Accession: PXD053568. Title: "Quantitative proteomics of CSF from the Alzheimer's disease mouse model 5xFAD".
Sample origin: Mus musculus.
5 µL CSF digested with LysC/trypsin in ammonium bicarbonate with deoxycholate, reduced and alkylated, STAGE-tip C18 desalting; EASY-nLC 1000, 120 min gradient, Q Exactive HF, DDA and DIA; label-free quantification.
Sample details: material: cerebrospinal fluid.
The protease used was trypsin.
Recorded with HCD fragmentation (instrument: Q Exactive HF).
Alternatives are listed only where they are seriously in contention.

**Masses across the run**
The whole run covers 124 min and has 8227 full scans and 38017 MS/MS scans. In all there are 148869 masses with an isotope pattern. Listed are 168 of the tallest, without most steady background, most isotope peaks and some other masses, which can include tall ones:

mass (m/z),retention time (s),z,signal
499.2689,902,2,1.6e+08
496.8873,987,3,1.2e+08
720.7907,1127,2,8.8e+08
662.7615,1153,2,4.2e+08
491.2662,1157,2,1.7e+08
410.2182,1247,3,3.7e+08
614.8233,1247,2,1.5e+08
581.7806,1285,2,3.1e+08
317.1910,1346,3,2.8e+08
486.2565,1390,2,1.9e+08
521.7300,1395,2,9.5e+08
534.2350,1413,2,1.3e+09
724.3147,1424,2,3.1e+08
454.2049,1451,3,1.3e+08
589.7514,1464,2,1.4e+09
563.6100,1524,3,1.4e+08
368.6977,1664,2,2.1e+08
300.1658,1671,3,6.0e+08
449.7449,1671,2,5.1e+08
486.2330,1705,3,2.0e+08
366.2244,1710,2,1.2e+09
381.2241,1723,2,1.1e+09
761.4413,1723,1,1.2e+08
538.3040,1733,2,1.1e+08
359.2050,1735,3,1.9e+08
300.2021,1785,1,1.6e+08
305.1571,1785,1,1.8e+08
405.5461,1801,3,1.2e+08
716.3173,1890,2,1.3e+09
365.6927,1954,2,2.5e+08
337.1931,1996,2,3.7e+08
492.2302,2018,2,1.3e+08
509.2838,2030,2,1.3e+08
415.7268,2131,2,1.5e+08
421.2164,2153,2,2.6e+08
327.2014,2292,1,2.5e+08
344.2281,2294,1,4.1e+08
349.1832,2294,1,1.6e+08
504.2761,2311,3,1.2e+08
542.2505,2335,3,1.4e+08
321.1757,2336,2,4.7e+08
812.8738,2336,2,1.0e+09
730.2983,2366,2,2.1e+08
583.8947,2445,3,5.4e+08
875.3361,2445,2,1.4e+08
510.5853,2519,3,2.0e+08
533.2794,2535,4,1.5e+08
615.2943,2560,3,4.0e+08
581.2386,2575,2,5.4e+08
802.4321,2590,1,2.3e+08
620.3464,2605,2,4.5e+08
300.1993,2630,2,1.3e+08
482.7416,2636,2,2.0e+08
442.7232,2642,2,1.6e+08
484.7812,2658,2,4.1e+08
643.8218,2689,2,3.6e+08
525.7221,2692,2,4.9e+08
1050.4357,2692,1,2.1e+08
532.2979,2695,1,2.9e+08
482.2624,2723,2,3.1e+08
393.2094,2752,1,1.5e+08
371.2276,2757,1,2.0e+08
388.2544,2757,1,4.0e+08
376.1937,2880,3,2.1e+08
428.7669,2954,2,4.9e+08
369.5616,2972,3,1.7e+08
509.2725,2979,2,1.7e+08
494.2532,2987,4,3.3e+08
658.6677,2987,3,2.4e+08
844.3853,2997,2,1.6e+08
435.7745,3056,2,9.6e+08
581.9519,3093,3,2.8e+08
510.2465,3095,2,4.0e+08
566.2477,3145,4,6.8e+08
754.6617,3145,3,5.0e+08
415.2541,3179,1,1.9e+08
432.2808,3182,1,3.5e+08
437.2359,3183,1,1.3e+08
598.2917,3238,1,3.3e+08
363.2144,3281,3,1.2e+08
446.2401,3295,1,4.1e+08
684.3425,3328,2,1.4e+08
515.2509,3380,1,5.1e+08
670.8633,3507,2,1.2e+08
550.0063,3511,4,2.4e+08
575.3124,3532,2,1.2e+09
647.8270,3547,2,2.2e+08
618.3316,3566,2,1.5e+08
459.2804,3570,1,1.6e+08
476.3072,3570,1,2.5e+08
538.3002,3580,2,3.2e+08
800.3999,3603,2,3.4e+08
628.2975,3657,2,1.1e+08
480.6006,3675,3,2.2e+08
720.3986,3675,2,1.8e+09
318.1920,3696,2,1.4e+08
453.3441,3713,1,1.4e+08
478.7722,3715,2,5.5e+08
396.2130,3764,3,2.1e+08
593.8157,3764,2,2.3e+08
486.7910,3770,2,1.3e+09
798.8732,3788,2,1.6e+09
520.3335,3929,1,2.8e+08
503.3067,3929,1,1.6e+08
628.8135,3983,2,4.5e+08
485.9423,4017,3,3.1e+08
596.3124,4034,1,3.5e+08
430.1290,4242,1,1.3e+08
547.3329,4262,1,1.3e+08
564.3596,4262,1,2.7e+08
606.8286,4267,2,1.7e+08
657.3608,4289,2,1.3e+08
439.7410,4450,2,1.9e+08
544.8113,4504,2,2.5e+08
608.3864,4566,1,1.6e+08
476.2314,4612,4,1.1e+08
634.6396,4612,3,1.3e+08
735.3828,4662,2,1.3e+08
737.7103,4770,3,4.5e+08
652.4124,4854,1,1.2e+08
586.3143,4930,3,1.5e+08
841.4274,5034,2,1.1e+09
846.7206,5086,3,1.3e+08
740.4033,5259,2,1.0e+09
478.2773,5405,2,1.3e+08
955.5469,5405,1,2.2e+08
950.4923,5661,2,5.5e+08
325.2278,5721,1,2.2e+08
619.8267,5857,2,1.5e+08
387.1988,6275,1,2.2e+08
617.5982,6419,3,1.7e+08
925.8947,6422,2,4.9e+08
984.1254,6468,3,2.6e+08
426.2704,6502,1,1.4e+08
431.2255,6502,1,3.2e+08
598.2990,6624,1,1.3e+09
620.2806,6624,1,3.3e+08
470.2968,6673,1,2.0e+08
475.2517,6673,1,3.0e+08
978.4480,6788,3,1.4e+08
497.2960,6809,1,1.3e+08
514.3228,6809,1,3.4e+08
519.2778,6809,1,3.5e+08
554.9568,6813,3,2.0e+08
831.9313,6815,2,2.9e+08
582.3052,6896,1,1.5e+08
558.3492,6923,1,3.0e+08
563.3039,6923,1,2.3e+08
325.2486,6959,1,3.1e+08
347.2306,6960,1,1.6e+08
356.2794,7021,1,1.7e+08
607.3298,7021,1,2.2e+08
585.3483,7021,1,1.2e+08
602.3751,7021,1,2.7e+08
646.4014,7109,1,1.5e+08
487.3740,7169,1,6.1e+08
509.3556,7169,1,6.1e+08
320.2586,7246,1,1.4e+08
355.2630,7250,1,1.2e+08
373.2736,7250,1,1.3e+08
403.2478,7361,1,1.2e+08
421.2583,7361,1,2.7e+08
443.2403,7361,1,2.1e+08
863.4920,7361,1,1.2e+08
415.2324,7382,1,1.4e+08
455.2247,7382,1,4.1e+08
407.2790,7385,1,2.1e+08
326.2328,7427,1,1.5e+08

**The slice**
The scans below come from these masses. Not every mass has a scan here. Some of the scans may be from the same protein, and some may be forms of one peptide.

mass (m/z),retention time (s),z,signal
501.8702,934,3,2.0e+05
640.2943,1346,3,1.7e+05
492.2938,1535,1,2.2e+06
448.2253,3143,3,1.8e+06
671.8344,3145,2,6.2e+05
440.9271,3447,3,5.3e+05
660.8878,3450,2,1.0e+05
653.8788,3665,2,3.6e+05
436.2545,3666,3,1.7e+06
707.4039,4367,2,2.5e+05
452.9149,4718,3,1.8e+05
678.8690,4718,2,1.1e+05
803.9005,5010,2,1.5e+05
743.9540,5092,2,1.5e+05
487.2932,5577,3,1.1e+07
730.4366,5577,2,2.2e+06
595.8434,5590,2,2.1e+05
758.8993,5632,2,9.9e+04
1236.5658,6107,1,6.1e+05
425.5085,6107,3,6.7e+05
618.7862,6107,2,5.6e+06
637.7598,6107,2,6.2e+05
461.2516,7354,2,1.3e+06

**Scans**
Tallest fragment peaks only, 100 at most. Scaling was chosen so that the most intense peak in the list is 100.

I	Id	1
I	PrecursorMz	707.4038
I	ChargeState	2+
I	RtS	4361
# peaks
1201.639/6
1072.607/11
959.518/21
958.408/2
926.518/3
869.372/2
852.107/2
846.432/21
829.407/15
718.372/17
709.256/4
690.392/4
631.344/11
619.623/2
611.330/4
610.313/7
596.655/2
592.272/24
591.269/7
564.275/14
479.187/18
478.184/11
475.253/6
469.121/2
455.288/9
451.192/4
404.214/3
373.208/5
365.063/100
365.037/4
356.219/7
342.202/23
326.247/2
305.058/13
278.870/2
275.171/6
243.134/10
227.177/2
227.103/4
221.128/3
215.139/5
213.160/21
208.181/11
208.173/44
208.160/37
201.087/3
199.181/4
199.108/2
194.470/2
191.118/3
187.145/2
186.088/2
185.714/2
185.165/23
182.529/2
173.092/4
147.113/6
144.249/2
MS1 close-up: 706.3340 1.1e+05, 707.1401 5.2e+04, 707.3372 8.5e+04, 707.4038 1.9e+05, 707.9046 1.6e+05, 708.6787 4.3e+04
Proposed peptide: VLELIQSGVAEGAK [0.99]
Annotated peaks: 147.113 [y1], 275.171 [y3], 404.214 [y4], 475.253 [y5], 631.344 [y7], 718.372 [y8], 846.432 [y9], 959.518 [y10], 1072.607 [y11], 1201.639 [y12], 213.160 [b2], 342.202 [b3], 455.288 [b4], 829.407 [y9-NH3], 185.165 [a2], 356.219 [internal LEL]

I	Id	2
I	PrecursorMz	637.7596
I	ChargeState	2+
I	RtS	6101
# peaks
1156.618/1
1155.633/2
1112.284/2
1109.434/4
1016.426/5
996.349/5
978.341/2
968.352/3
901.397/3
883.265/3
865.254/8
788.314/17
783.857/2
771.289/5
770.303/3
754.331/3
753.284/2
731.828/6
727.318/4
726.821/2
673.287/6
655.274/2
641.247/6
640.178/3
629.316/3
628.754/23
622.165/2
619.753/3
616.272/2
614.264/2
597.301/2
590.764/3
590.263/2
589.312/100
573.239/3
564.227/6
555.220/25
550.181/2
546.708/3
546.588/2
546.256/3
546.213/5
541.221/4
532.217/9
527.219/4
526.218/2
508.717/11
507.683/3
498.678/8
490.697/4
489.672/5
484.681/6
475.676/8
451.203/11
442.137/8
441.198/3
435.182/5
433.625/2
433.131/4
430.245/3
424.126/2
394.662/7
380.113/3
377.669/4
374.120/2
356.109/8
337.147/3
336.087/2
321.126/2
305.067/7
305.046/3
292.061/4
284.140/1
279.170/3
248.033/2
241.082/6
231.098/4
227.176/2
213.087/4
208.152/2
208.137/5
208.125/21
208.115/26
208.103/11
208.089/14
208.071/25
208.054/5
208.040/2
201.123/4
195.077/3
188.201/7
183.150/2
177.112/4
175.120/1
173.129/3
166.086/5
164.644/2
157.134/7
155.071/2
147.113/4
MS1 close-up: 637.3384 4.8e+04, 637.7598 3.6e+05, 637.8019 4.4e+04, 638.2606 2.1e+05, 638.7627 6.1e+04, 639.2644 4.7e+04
Proposed peptide: EEDIDENLLF with a calcium ion in place of two protons (+37.947 Da); the site is not settled [0.90]
Annotated peaks: 166.086 [y1], 279.170 [y2], 673.287 [y5], 788.314 [y6], 901.397 [y7], 1016.426 [y8], 374.120 [b3], 883.265 [b7], 996.349 [b8], 1109.434 [b9], 655.274 [y5-H2O], 770.303 [y6-H2O], 771.289 [y6-NH3], 241.082 [b2-H2O], 356.109 [b3-H2O], 865.254 [b7-H2O], 978.341 [b8-H2O], 231.098 [a2], 968.352 [a8], 628.754 [precursor-H2O 2+]

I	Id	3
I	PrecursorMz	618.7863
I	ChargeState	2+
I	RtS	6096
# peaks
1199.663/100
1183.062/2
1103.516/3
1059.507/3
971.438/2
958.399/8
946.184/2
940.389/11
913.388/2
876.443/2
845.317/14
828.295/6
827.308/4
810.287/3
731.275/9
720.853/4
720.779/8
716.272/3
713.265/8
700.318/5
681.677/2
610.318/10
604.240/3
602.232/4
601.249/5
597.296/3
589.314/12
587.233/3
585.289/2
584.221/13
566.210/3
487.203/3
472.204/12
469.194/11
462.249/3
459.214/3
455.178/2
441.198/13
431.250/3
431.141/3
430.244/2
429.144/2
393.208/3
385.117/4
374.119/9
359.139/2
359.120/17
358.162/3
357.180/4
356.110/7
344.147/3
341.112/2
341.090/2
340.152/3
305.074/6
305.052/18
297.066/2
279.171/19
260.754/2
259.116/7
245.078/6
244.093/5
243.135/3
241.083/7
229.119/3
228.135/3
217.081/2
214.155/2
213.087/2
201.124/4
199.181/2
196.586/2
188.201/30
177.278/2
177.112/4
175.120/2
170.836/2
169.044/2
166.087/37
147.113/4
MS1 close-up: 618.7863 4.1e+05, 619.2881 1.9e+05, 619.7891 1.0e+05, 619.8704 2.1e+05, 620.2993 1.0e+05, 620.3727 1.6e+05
Against scan 2, this peptide measures about 37.95 Da lighter. Recurring here: that scan's b3, y1 and y2. Shifted by that mass: that scan's b7 to 845.317, b8 to 958.399.
Proposed peptide: EEDIDENLLF [0.99]
Annotated peaks: 166.087 [y1], 279.171 [y2], 374.119 [b3], 487.203 [b4], 602.232 [b5], 731.275 [b6], 845.317 [b7], 958.399 [b8], 241.083 [b2-H2O], 356.110 [b3-H2O], 469.194 [b4-H2O], 584.221 [b5-H2O], 713.265 [b6-H2O], 827.308 [b7-H2O], 828.295 [b7-NH3], 940.389 [b8-H2O], 340.152 [internal EDI-H2O], 341.112 [internal DEN-H2O], 344.147 [internal DID], 357.180 [internal ENL], 358.162 [internal EDI], 359.120 [internal DEN], 472.204 [internal IDEN]

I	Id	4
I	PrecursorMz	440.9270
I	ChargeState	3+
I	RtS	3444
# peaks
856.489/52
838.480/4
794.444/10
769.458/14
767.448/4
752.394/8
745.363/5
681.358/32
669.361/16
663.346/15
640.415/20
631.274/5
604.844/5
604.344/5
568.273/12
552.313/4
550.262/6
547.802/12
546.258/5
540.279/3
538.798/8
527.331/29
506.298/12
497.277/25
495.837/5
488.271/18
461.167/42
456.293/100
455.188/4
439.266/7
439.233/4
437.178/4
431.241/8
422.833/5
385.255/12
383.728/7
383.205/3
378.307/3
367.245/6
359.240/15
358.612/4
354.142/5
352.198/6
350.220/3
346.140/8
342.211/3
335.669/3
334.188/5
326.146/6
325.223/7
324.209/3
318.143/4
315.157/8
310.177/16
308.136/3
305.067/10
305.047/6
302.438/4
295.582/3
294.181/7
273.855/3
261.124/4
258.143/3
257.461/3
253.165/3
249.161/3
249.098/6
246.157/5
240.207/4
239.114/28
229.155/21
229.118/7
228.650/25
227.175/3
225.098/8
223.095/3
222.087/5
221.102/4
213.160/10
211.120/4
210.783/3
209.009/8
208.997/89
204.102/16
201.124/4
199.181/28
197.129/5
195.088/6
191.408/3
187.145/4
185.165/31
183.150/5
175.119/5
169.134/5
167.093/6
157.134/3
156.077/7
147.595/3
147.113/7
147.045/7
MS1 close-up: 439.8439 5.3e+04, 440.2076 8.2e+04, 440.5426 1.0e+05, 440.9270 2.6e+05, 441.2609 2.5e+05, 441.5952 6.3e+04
Proposed peptide: ILTHSELAPLRA [0.99]
Annotated peaks: 246.157 [y2], 359.240 [y3], 456.293 [y4], 228.650 [y4 2+], 527.331 [y5], 640.415 [y6], 769.458 [y7], 856.489 [y8], 497.277 [y9 2+], 547.802 [y10 2+], 604.344 [y11 2+], 227.175 [b2], 552.313 [b5], 681.358 [b6], 794.444 [b7], 342.211 [y3-NH3], 439.266 [y4-NH3], 838.480 [y8-H2O], 488.271 [y9-H2O 2+], 538.798 [y10-H2O 2+], 663.346 [b6-H2O], 199.181 [a2], 211.120 [internal TH-CO], 221.102 [internal TH-H2O], 225.098 [internal HS], 239.114 [internal TH], 308.136 [internal THS-H2O], 326.146 [internal THS], 334.188 [internal LTH-H2O], 352.198 [internal LTH], 354.142 [internal HSE], 367.245 [internal PLR], 439.233 [internal LTHS], 455.188 [internal THSE], 604.844 [y11 2+ isotope]

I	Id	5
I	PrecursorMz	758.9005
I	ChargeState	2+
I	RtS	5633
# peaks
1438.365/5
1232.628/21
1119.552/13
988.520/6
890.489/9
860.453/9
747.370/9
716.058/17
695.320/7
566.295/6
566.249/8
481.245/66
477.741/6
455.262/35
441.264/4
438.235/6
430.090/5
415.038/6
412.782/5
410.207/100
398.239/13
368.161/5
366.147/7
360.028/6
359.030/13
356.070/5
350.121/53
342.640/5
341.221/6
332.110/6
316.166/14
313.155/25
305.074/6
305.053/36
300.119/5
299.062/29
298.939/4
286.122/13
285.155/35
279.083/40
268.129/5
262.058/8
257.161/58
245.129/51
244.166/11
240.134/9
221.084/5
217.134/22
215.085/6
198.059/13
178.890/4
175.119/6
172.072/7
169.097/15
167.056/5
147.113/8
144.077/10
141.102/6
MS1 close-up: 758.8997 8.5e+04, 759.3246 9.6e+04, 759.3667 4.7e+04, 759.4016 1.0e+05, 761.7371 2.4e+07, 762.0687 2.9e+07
Proposed peptide: (+57.02)-NILMQLYEPNPK [0.80]
Annotated peaks: 147.113 [y1], 244.166 [y2], 455.262 [y4], 747.370 [y6], 860.453 [y7], 988.520 [y8], 1119.552 [y9], 1232.628 [y10], 172.072 [b1], 285.155 [b2], 398.239 [b3], 438.235 [y4-NH3], 566.295 [y5-H2O], 268.129 [b2-NH3], 144.077 [a1], 257.161 [a2]

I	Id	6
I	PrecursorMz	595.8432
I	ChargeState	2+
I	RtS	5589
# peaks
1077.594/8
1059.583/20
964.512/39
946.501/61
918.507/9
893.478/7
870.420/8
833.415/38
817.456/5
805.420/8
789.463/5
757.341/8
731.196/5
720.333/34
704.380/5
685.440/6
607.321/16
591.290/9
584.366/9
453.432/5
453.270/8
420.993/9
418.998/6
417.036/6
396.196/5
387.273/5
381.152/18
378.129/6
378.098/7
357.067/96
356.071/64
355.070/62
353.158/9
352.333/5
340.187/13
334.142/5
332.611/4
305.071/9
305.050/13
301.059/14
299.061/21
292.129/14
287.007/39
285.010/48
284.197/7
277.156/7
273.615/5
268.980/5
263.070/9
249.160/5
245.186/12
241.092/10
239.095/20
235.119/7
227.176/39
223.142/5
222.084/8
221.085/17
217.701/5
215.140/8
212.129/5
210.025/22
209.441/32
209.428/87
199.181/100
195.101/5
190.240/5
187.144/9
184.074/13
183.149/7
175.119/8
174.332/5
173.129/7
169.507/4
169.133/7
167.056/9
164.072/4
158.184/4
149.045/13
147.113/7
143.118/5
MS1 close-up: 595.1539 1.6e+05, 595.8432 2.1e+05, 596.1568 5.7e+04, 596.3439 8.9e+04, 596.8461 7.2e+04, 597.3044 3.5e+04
Proposed peptide: LLAGDHPIELL [0.99]
Annotated peaks: 245.186 [y2], 584.366 [y5], 893.478 [y8], 964.512 [y9], 1077.594 [y10], 227.176 [b2], 607.321 [b6], 704.380 [b7], 817.456 [b8], 946.501 [b9], 1059.583 [b10], 199.181 [a2], 789.463 [a8], 918.507 [a9], 340.187 [internal PIE], 381.152 [internal AGDH], 453.270 [internal PIEL]

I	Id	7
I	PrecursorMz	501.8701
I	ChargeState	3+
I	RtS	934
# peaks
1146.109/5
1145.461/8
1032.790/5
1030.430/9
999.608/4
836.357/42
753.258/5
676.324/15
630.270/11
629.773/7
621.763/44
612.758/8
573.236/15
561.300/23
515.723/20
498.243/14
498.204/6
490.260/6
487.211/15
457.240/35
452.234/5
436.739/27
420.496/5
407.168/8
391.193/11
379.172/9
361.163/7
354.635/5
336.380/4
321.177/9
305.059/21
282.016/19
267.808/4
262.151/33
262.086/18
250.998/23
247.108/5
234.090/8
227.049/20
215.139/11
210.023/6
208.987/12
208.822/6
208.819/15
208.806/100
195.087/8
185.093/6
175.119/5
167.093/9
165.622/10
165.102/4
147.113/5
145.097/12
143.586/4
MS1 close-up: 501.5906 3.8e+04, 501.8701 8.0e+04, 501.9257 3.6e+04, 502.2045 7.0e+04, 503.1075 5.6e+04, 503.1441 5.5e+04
Proposed peptide: TC(+57.02)PDGHC(+57.02)DAVESR [0.99]
Annotated peaks: 175.119 [y1], 262.151 [y2], 391.193 [y3], 490.260 [y4], 561.300 [y5], 676.324 [y6], 836.357 [y7], 487.211 [y8 2+], 1030.430 [y9], 515.723 [y9 2+], 1145.461 [y10], 573.236 [y10 2+], 621.763 [y11 2+], 262.086 [b2], 612.758 [y11-H2O 2+], 234.090 [a2], 407.168 [internal PDGH]

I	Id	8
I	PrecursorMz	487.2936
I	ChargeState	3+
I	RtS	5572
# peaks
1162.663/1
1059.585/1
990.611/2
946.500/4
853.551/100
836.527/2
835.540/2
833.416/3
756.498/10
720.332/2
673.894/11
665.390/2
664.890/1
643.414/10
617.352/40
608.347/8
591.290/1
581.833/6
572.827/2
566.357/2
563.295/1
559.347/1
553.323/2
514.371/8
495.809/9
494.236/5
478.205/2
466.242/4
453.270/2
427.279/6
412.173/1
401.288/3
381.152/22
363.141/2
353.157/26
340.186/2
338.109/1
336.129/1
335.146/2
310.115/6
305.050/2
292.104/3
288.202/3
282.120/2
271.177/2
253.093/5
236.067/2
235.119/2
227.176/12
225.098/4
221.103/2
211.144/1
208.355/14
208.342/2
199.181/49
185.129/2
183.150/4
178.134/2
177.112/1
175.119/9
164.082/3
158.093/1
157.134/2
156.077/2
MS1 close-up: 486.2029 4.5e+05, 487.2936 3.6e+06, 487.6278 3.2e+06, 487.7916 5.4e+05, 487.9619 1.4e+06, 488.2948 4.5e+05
Relative to scan 6, this peptide measures about 269.19 Da heavier. Recurring here: scan 6's b2, b9 and b10. Moved by the same mass: that scan's y2 to 514.371 (y4 here), y5 to 853.551 (y7 here), y8 to 1162.663 (y10 here).
Proposed peptide: LLAGDHPIELLLR [0.99]
Annotated peaks: 175.119 [y1], 288.202 [y2], 401.288 [y3], 514.371 [y4], 643.414 [y5], 756.498 [y6], 853.551 [y7], 427.279 [y7 2+], 990.611 [y8], 495.809 [y8 2+], 553.323 [y9 2+], 1162.663 [y10], 581.833 [y10 2+], 617.352 [y11 2+], 673.894 [y12 2+], 227.176 [b2], 946.500 [b9], 1059.585 [b10], 158.093 [y1-NH3], 271.177 [y2-NH3], 835.540 [y7-H2O], 836.527 [y7-NH3], 572.827 [y10-H2O 2+], 608.347 [y11-H2O 2+], 664.890 [y12-H2O 2+], 199.181 [a2], 157.134 [internal LA-CO], 183.150 [internal PI-CO], 185.129 [internal LA], 211.144 [internal PI], 225.098 [internal DH-CO], 235.119 [internal HP], 253.093 [internal DH], 310.115 [internal GDH], 340.186 [internal PIE], 381.152 [internal AGDH], 453.270 [internal PIEL], 566.357 [internal PIELL], 665.390 [y12-H2O 2+ isotope]

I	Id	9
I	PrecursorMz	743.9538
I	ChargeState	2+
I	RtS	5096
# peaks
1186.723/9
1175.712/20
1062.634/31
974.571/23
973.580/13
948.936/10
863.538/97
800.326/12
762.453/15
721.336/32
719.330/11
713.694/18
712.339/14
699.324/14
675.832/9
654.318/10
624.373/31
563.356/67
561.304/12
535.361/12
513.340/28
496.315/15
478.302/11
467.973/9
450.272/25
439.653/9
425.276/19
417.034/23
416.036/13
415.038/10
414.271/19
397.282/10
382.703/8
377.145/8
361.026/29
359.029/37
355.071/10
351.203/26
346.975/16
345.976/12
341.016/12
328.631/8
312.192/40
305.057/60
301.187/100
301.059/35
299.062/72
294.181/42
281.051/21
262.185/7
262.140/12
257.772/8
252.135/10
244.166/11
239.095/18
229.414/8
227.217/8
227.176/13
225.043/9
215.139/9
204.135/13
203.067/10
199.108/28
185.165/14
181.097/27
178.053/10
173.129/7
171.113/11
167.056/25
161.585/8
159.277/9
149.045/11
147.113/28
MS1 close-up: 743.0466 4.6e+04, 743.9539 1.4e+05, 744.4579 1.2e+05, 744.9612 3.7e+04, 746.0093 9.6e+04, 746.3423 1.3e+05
Proposed peptide: PTLLAQPGPVVLPGK [0.99]
Annotated peaks: 147.113 [y1], 204.135 [y2], 301.187 [y3], 414.271 [y4], 513.340 [y5], 863.538 [y9], 1062.634 [y11], 1175.712 [y12], 199.108 [b2], 312.192 [b3], 425.276 [b4], 496.315 [b5], 624.373 [b6], 974.571 [b10], 1186.723 [b12], 181.097 [b2-H2O], 294.181 [b3-H2O], 478.302 [b5-H2O], 171.113 [a2], 397.282 [a4], 252.135 [internal PGP], 351.203 [internal PGPV], 450.272 [internal PGPVV], 563.356 [internal PGPVVL]

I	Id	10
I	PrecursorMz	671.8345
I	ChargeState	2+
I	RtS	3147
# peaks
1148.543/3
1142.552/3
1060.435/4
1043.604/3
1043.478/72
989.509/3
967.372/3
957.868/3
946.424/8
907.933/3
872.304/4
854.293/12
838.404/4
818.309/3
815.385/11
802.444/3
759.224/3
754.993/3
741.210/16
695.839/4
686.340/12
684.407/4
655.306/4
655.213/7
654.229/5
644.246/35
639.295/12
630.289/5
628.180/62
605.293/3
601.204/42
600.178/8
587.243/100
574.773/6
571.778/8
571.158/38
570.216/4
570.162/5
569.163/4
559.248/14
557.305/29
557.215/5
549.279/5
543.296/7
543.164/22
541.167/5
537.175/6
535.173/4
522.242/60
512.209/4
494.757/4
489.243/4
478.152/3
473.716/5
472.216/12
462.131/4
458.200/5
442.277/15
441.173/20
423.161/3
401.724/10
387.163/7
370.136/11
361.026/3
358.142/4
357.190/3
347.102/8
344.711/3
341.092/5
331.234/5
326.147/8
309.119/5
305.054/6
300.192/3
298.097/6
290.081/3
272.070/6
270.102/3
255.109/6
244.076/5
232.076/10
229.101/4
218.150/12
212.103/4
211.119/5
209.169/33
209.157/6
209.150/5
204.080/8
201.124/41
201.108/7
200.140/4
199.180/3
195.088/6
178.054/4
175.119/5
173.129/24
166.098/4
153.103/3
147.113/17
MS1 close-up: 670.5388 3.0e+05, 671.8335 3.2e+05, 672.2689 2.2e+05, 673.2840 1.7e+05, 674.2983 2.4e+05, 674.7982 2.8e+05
Proposed peptide: SLVPMEHC(+57.02)ITR [0.99]
Annotated peaks: 175.119 [y1], 549.279 [y4], 686.340 [y5], 815.385 [y6], 946.424 [y7], 473.716 [y7 2+], 1043.478 [y8], 522.242 [y8 2+], 1142.552 [y9], 571.778 [y9 2+], 201.124 [b2], 300.192 [b3], 173.129 [a2], 358.142 [internal PME]

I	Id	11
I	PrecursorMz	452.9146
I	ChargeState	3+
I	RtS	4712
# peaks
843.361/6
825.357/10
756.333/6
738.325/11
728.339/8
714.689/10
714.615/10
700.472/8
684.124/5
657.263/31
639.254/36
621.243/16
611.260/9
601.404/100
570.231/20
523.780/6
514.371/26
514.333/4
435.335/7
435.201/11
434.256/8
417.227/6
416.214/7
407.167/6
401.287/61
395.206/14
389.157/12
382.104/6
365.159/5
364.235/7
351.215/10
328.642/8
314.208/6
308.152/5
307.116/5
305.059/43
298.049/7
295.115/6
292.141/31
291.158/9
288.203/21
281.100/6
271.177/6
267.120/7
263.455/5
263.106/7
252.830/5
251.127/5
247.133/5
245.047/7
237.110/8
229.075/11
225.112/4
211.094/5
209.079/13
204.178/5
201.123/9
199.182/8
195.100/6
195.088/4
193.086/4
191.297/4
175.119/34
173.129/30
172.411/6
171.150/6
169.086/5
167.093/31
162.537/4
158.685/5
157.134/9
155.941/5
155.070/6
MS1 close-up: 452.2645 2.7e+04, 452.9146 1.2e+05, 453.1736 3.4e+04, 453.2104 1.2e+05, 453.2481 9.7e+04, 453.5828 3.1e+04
Proposed peptide: LSDQFHDILIR [0.85]
Annotated peaks: 175.119 [y1], 288.203 [y2], 401.287 [y3], 514.371 [y4], 201.123 [b2], 728.339 [b6], 843.361 [b7], 271.177 [y2-NH3], 825.357 [b7-H2O], 173.129 [a2]

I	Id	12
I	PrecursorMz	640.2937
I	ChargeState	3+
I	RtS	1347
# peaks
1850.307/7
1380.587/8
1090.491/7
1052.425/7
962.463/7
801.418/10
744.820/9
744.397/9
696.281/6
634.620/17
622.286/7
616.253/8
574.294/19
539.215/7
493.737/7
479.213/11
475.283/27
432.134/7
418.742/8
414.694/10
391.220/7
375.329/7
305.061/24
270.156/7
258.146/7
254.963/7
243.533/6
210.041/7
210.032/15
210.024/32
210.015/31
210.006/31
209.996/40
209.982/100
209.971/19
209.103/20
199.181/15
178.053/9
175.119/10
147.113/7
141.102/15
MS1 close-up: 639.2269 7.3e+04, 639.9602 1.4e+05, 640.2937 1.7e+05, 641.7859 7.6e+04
Proposed peptide: RRPEC(+57.02)EEC(+57.02)GGLGSPTGR selected as M+1 [0.99]
Annotated peaks: 175.119 [y1], 574.294 [y6], 744.397 [y8], 801.418 [y9], 1090.491 [y11], 270.156 [b4 2+], 414.694 [b6 2+], 479.213 [b7 2+], 616.253 [b10 2+], 744.820 [b13 2+]

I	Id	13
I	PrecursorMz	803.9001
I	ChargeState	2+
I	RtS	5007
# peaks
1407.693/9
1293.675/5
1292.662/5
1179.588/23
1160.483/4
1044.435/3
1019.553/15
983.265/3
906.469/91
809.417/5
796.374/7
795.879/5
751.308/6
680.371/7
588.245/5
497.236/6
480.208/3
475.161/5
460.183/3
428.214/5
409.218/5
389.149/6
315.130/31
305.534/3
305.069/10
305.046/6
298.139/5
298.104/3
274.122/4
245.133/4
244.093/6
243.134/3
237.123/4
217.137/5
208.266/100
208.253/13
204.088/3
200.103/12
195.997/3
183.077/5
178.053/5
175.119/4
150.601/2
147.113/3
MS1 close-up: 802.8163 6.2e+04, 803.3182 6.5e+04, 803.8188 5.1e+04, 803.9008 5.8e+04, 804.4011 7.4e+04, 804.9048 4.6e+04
Proposed peptide: AQDLC(+57.02)IPETAVSFR [0.99]
Annotated peaks: 175.119 [y1], 409.218 [y3], 680.371 [y6], 809.417 [y7], 906.469 [y8], 1019.553 [y9], 1179.588 [y10], 1292.662 [y11], 1407.693 [y12], 200.103 [b2], 315.130 [b3], 428.214 [b4], 588.245 [b5], 183.077 [b2-NH3], 298.104 [b3-NH3], 244.093 [internal QD], 274.122 [internal LC(+57.02)], 389.149 [internal DLC(+57.02)], 1293.675 [y11 isotope]

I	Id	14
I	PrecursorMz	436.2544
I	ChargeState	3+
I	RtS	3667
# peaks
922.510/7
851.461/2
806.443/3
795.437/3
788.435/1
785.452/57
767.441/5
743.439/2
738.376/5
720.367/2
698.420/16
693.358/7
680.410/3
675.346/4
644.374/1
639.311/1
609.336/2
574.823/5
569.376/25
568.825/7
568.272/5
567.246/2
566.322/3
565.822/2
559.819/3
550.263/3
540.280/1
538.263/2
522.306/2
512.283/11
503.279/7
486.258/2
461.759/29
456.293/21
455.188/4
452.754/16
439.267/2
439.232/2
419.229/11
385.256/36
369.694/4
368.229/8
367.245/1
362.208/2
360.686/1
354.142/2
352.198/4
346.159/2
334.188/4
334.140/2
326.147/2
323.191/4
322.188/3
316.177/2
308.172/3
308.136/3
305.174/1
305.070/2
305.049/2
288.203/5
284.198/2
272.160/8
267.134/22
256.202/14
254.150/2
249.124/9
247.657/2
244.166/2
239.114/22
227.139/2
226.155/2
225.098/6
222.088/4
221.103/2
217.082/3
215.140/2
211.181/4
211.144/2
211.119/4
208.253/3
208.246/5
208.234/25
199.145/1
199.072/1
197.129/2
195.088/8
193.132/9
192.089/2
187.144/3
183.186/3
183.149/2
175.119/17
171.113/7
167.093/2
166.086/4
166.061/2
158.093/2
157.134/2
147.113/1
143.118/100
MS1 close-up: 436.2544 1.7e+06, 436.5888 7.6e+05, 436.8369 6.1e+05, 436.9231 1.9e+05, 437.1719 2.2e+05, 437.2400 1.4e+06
Proposed peptide: (+57.02)-ILTHSELAPLR [0.90]
Annotated peaks: 175.119 [y1], 288.203 [y2], 385.256 [y3], 193.132 [y3 2+], 456.293 [y4], 569.376 [y5], 698.420 [y6], 785.452 [y7], 512.283 [y9 2+], 568.825 [y10 2+], 171.113 [b1], 284.198 [b2], 522.306 [b4], 609.336 [b5], 305.174 [b5 2+], 738.376 [b6], 369.694 [b6 2+], 851.461 [b7], 158.093 [y1-NH3], 367.245 [y3-H2O], 368.229 [y3-NH3], 439.267 [y4-NH3], 680.410 [y6-H2O], 767.441 [y7-H2O], 503.279 [y9-H2O 2+], 559.819 [y10-H2O 2+], 720.367 [b6-H2O], 360.686 [b6-H2O 2+], 143.118 [a1], 256.202 [a2], 183.149 [internal PL-CO], 187.144 [internal LT-CO], 197.129 [internal LT-H2O], 199.072 [internal SE-H2O], 211.119 [internal TH-CO], 211.144 [internal PL], 215.140 [internal LT], 217.082 [internal SE], 221.103 [internal TH-H2O], 225.098 [internal HS], 239.114 [internal TH], 308.136 [internal THS-H2O], 326.147 [internal THS], 334.188 [internal LTH-H2O], 352.198 [internal LTH], 354.142 [internal HSE], 439.232 [internal LTHS], 455.188 [internal THSE]

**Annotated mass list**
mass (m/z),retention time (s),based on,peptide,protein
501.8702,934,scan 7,TC(+57.02)PDGHC(+57.02)DAVESR,Ret
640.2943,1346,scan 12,RRPEC(+57.02)EEC(+57.02)GGLGSPTGR selected as M+1,Ret
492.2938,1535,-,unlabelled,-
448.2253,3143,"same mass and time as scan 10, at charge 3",SLVPMEHC(+57.02)ITR,Sparcl1
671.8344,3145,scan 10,SLVPMEHC(+57.02)ITR,Sparcl1
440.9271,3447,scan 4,ILTHSELAPLRA,Sparcl1
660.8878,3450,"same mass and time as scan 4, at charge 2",ILTHSELAPLRA,Sparcl1
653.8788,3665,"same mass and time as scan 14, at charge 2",(+57.02)-ILTHSELAPLR,Sparcl1
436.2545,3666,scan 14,(+57.02)-ILTHSELAPLR,Sparcl1
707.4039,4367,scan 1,VLELIQSGVAEGAK,Aldh1a2
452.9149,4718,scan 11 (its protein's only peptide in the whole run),LSDQFHDILIR,Pdcd6 (rests on one peptide)
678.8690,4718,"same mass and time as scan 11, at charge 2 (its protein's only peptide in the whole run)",LSDQFHDILIR,Pdcd6 (rests on one peptide)
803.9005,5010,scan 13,AQDLC(+57.02)IPETAVSFR,Ret
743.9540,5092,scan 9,PTLLAQPGPVVLPGK,Igsf1
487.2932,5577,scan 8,LLAGDHPIELLLR,Sparcl1
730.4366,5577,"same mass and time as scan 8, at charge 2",LLAGDHPIELLLR,Sparcl1
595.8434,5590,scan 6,LLAGDHPIELL,Sparcl1
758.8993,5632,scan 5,(+57.02)-NILMQLYEPNPK (uncertain),"Sparcl1, if the peptide is right"
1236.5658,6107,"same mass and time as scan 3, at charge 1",EEDIDENLLF,Sparcl1
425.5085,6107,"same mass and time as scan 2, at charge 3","EEDIDENLLF and a calcium ion in place of two protons (+37.947 Da), position not fixed by the fragments",Sparcl1
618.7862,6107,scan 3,EEDIDENLLF,Sparcl1
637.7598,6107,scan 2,EEDIDENLLF with a calcium ion in place of two protons (+37.947 Da) (unlocalised),Sparcl1
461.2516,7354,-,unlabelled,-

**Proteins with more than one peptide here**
- Scans 2, 3, 4, 6, 8, 10 and 14: 6 peptides of SPARC-like protein 1 (Sparcl1, P70663). These scans cover residues 553-565, 593-615 and 641-650 of its 650 residues. Scan 5 may belong here too.
- Scans 7, 12 and 13: 3 peptides of Proto-oncogene tyrosine-protein kinase receptor Ret (Ret, P35546). These scans cover residues 162-175, 526-542 and 566-578 of its 1115 residues.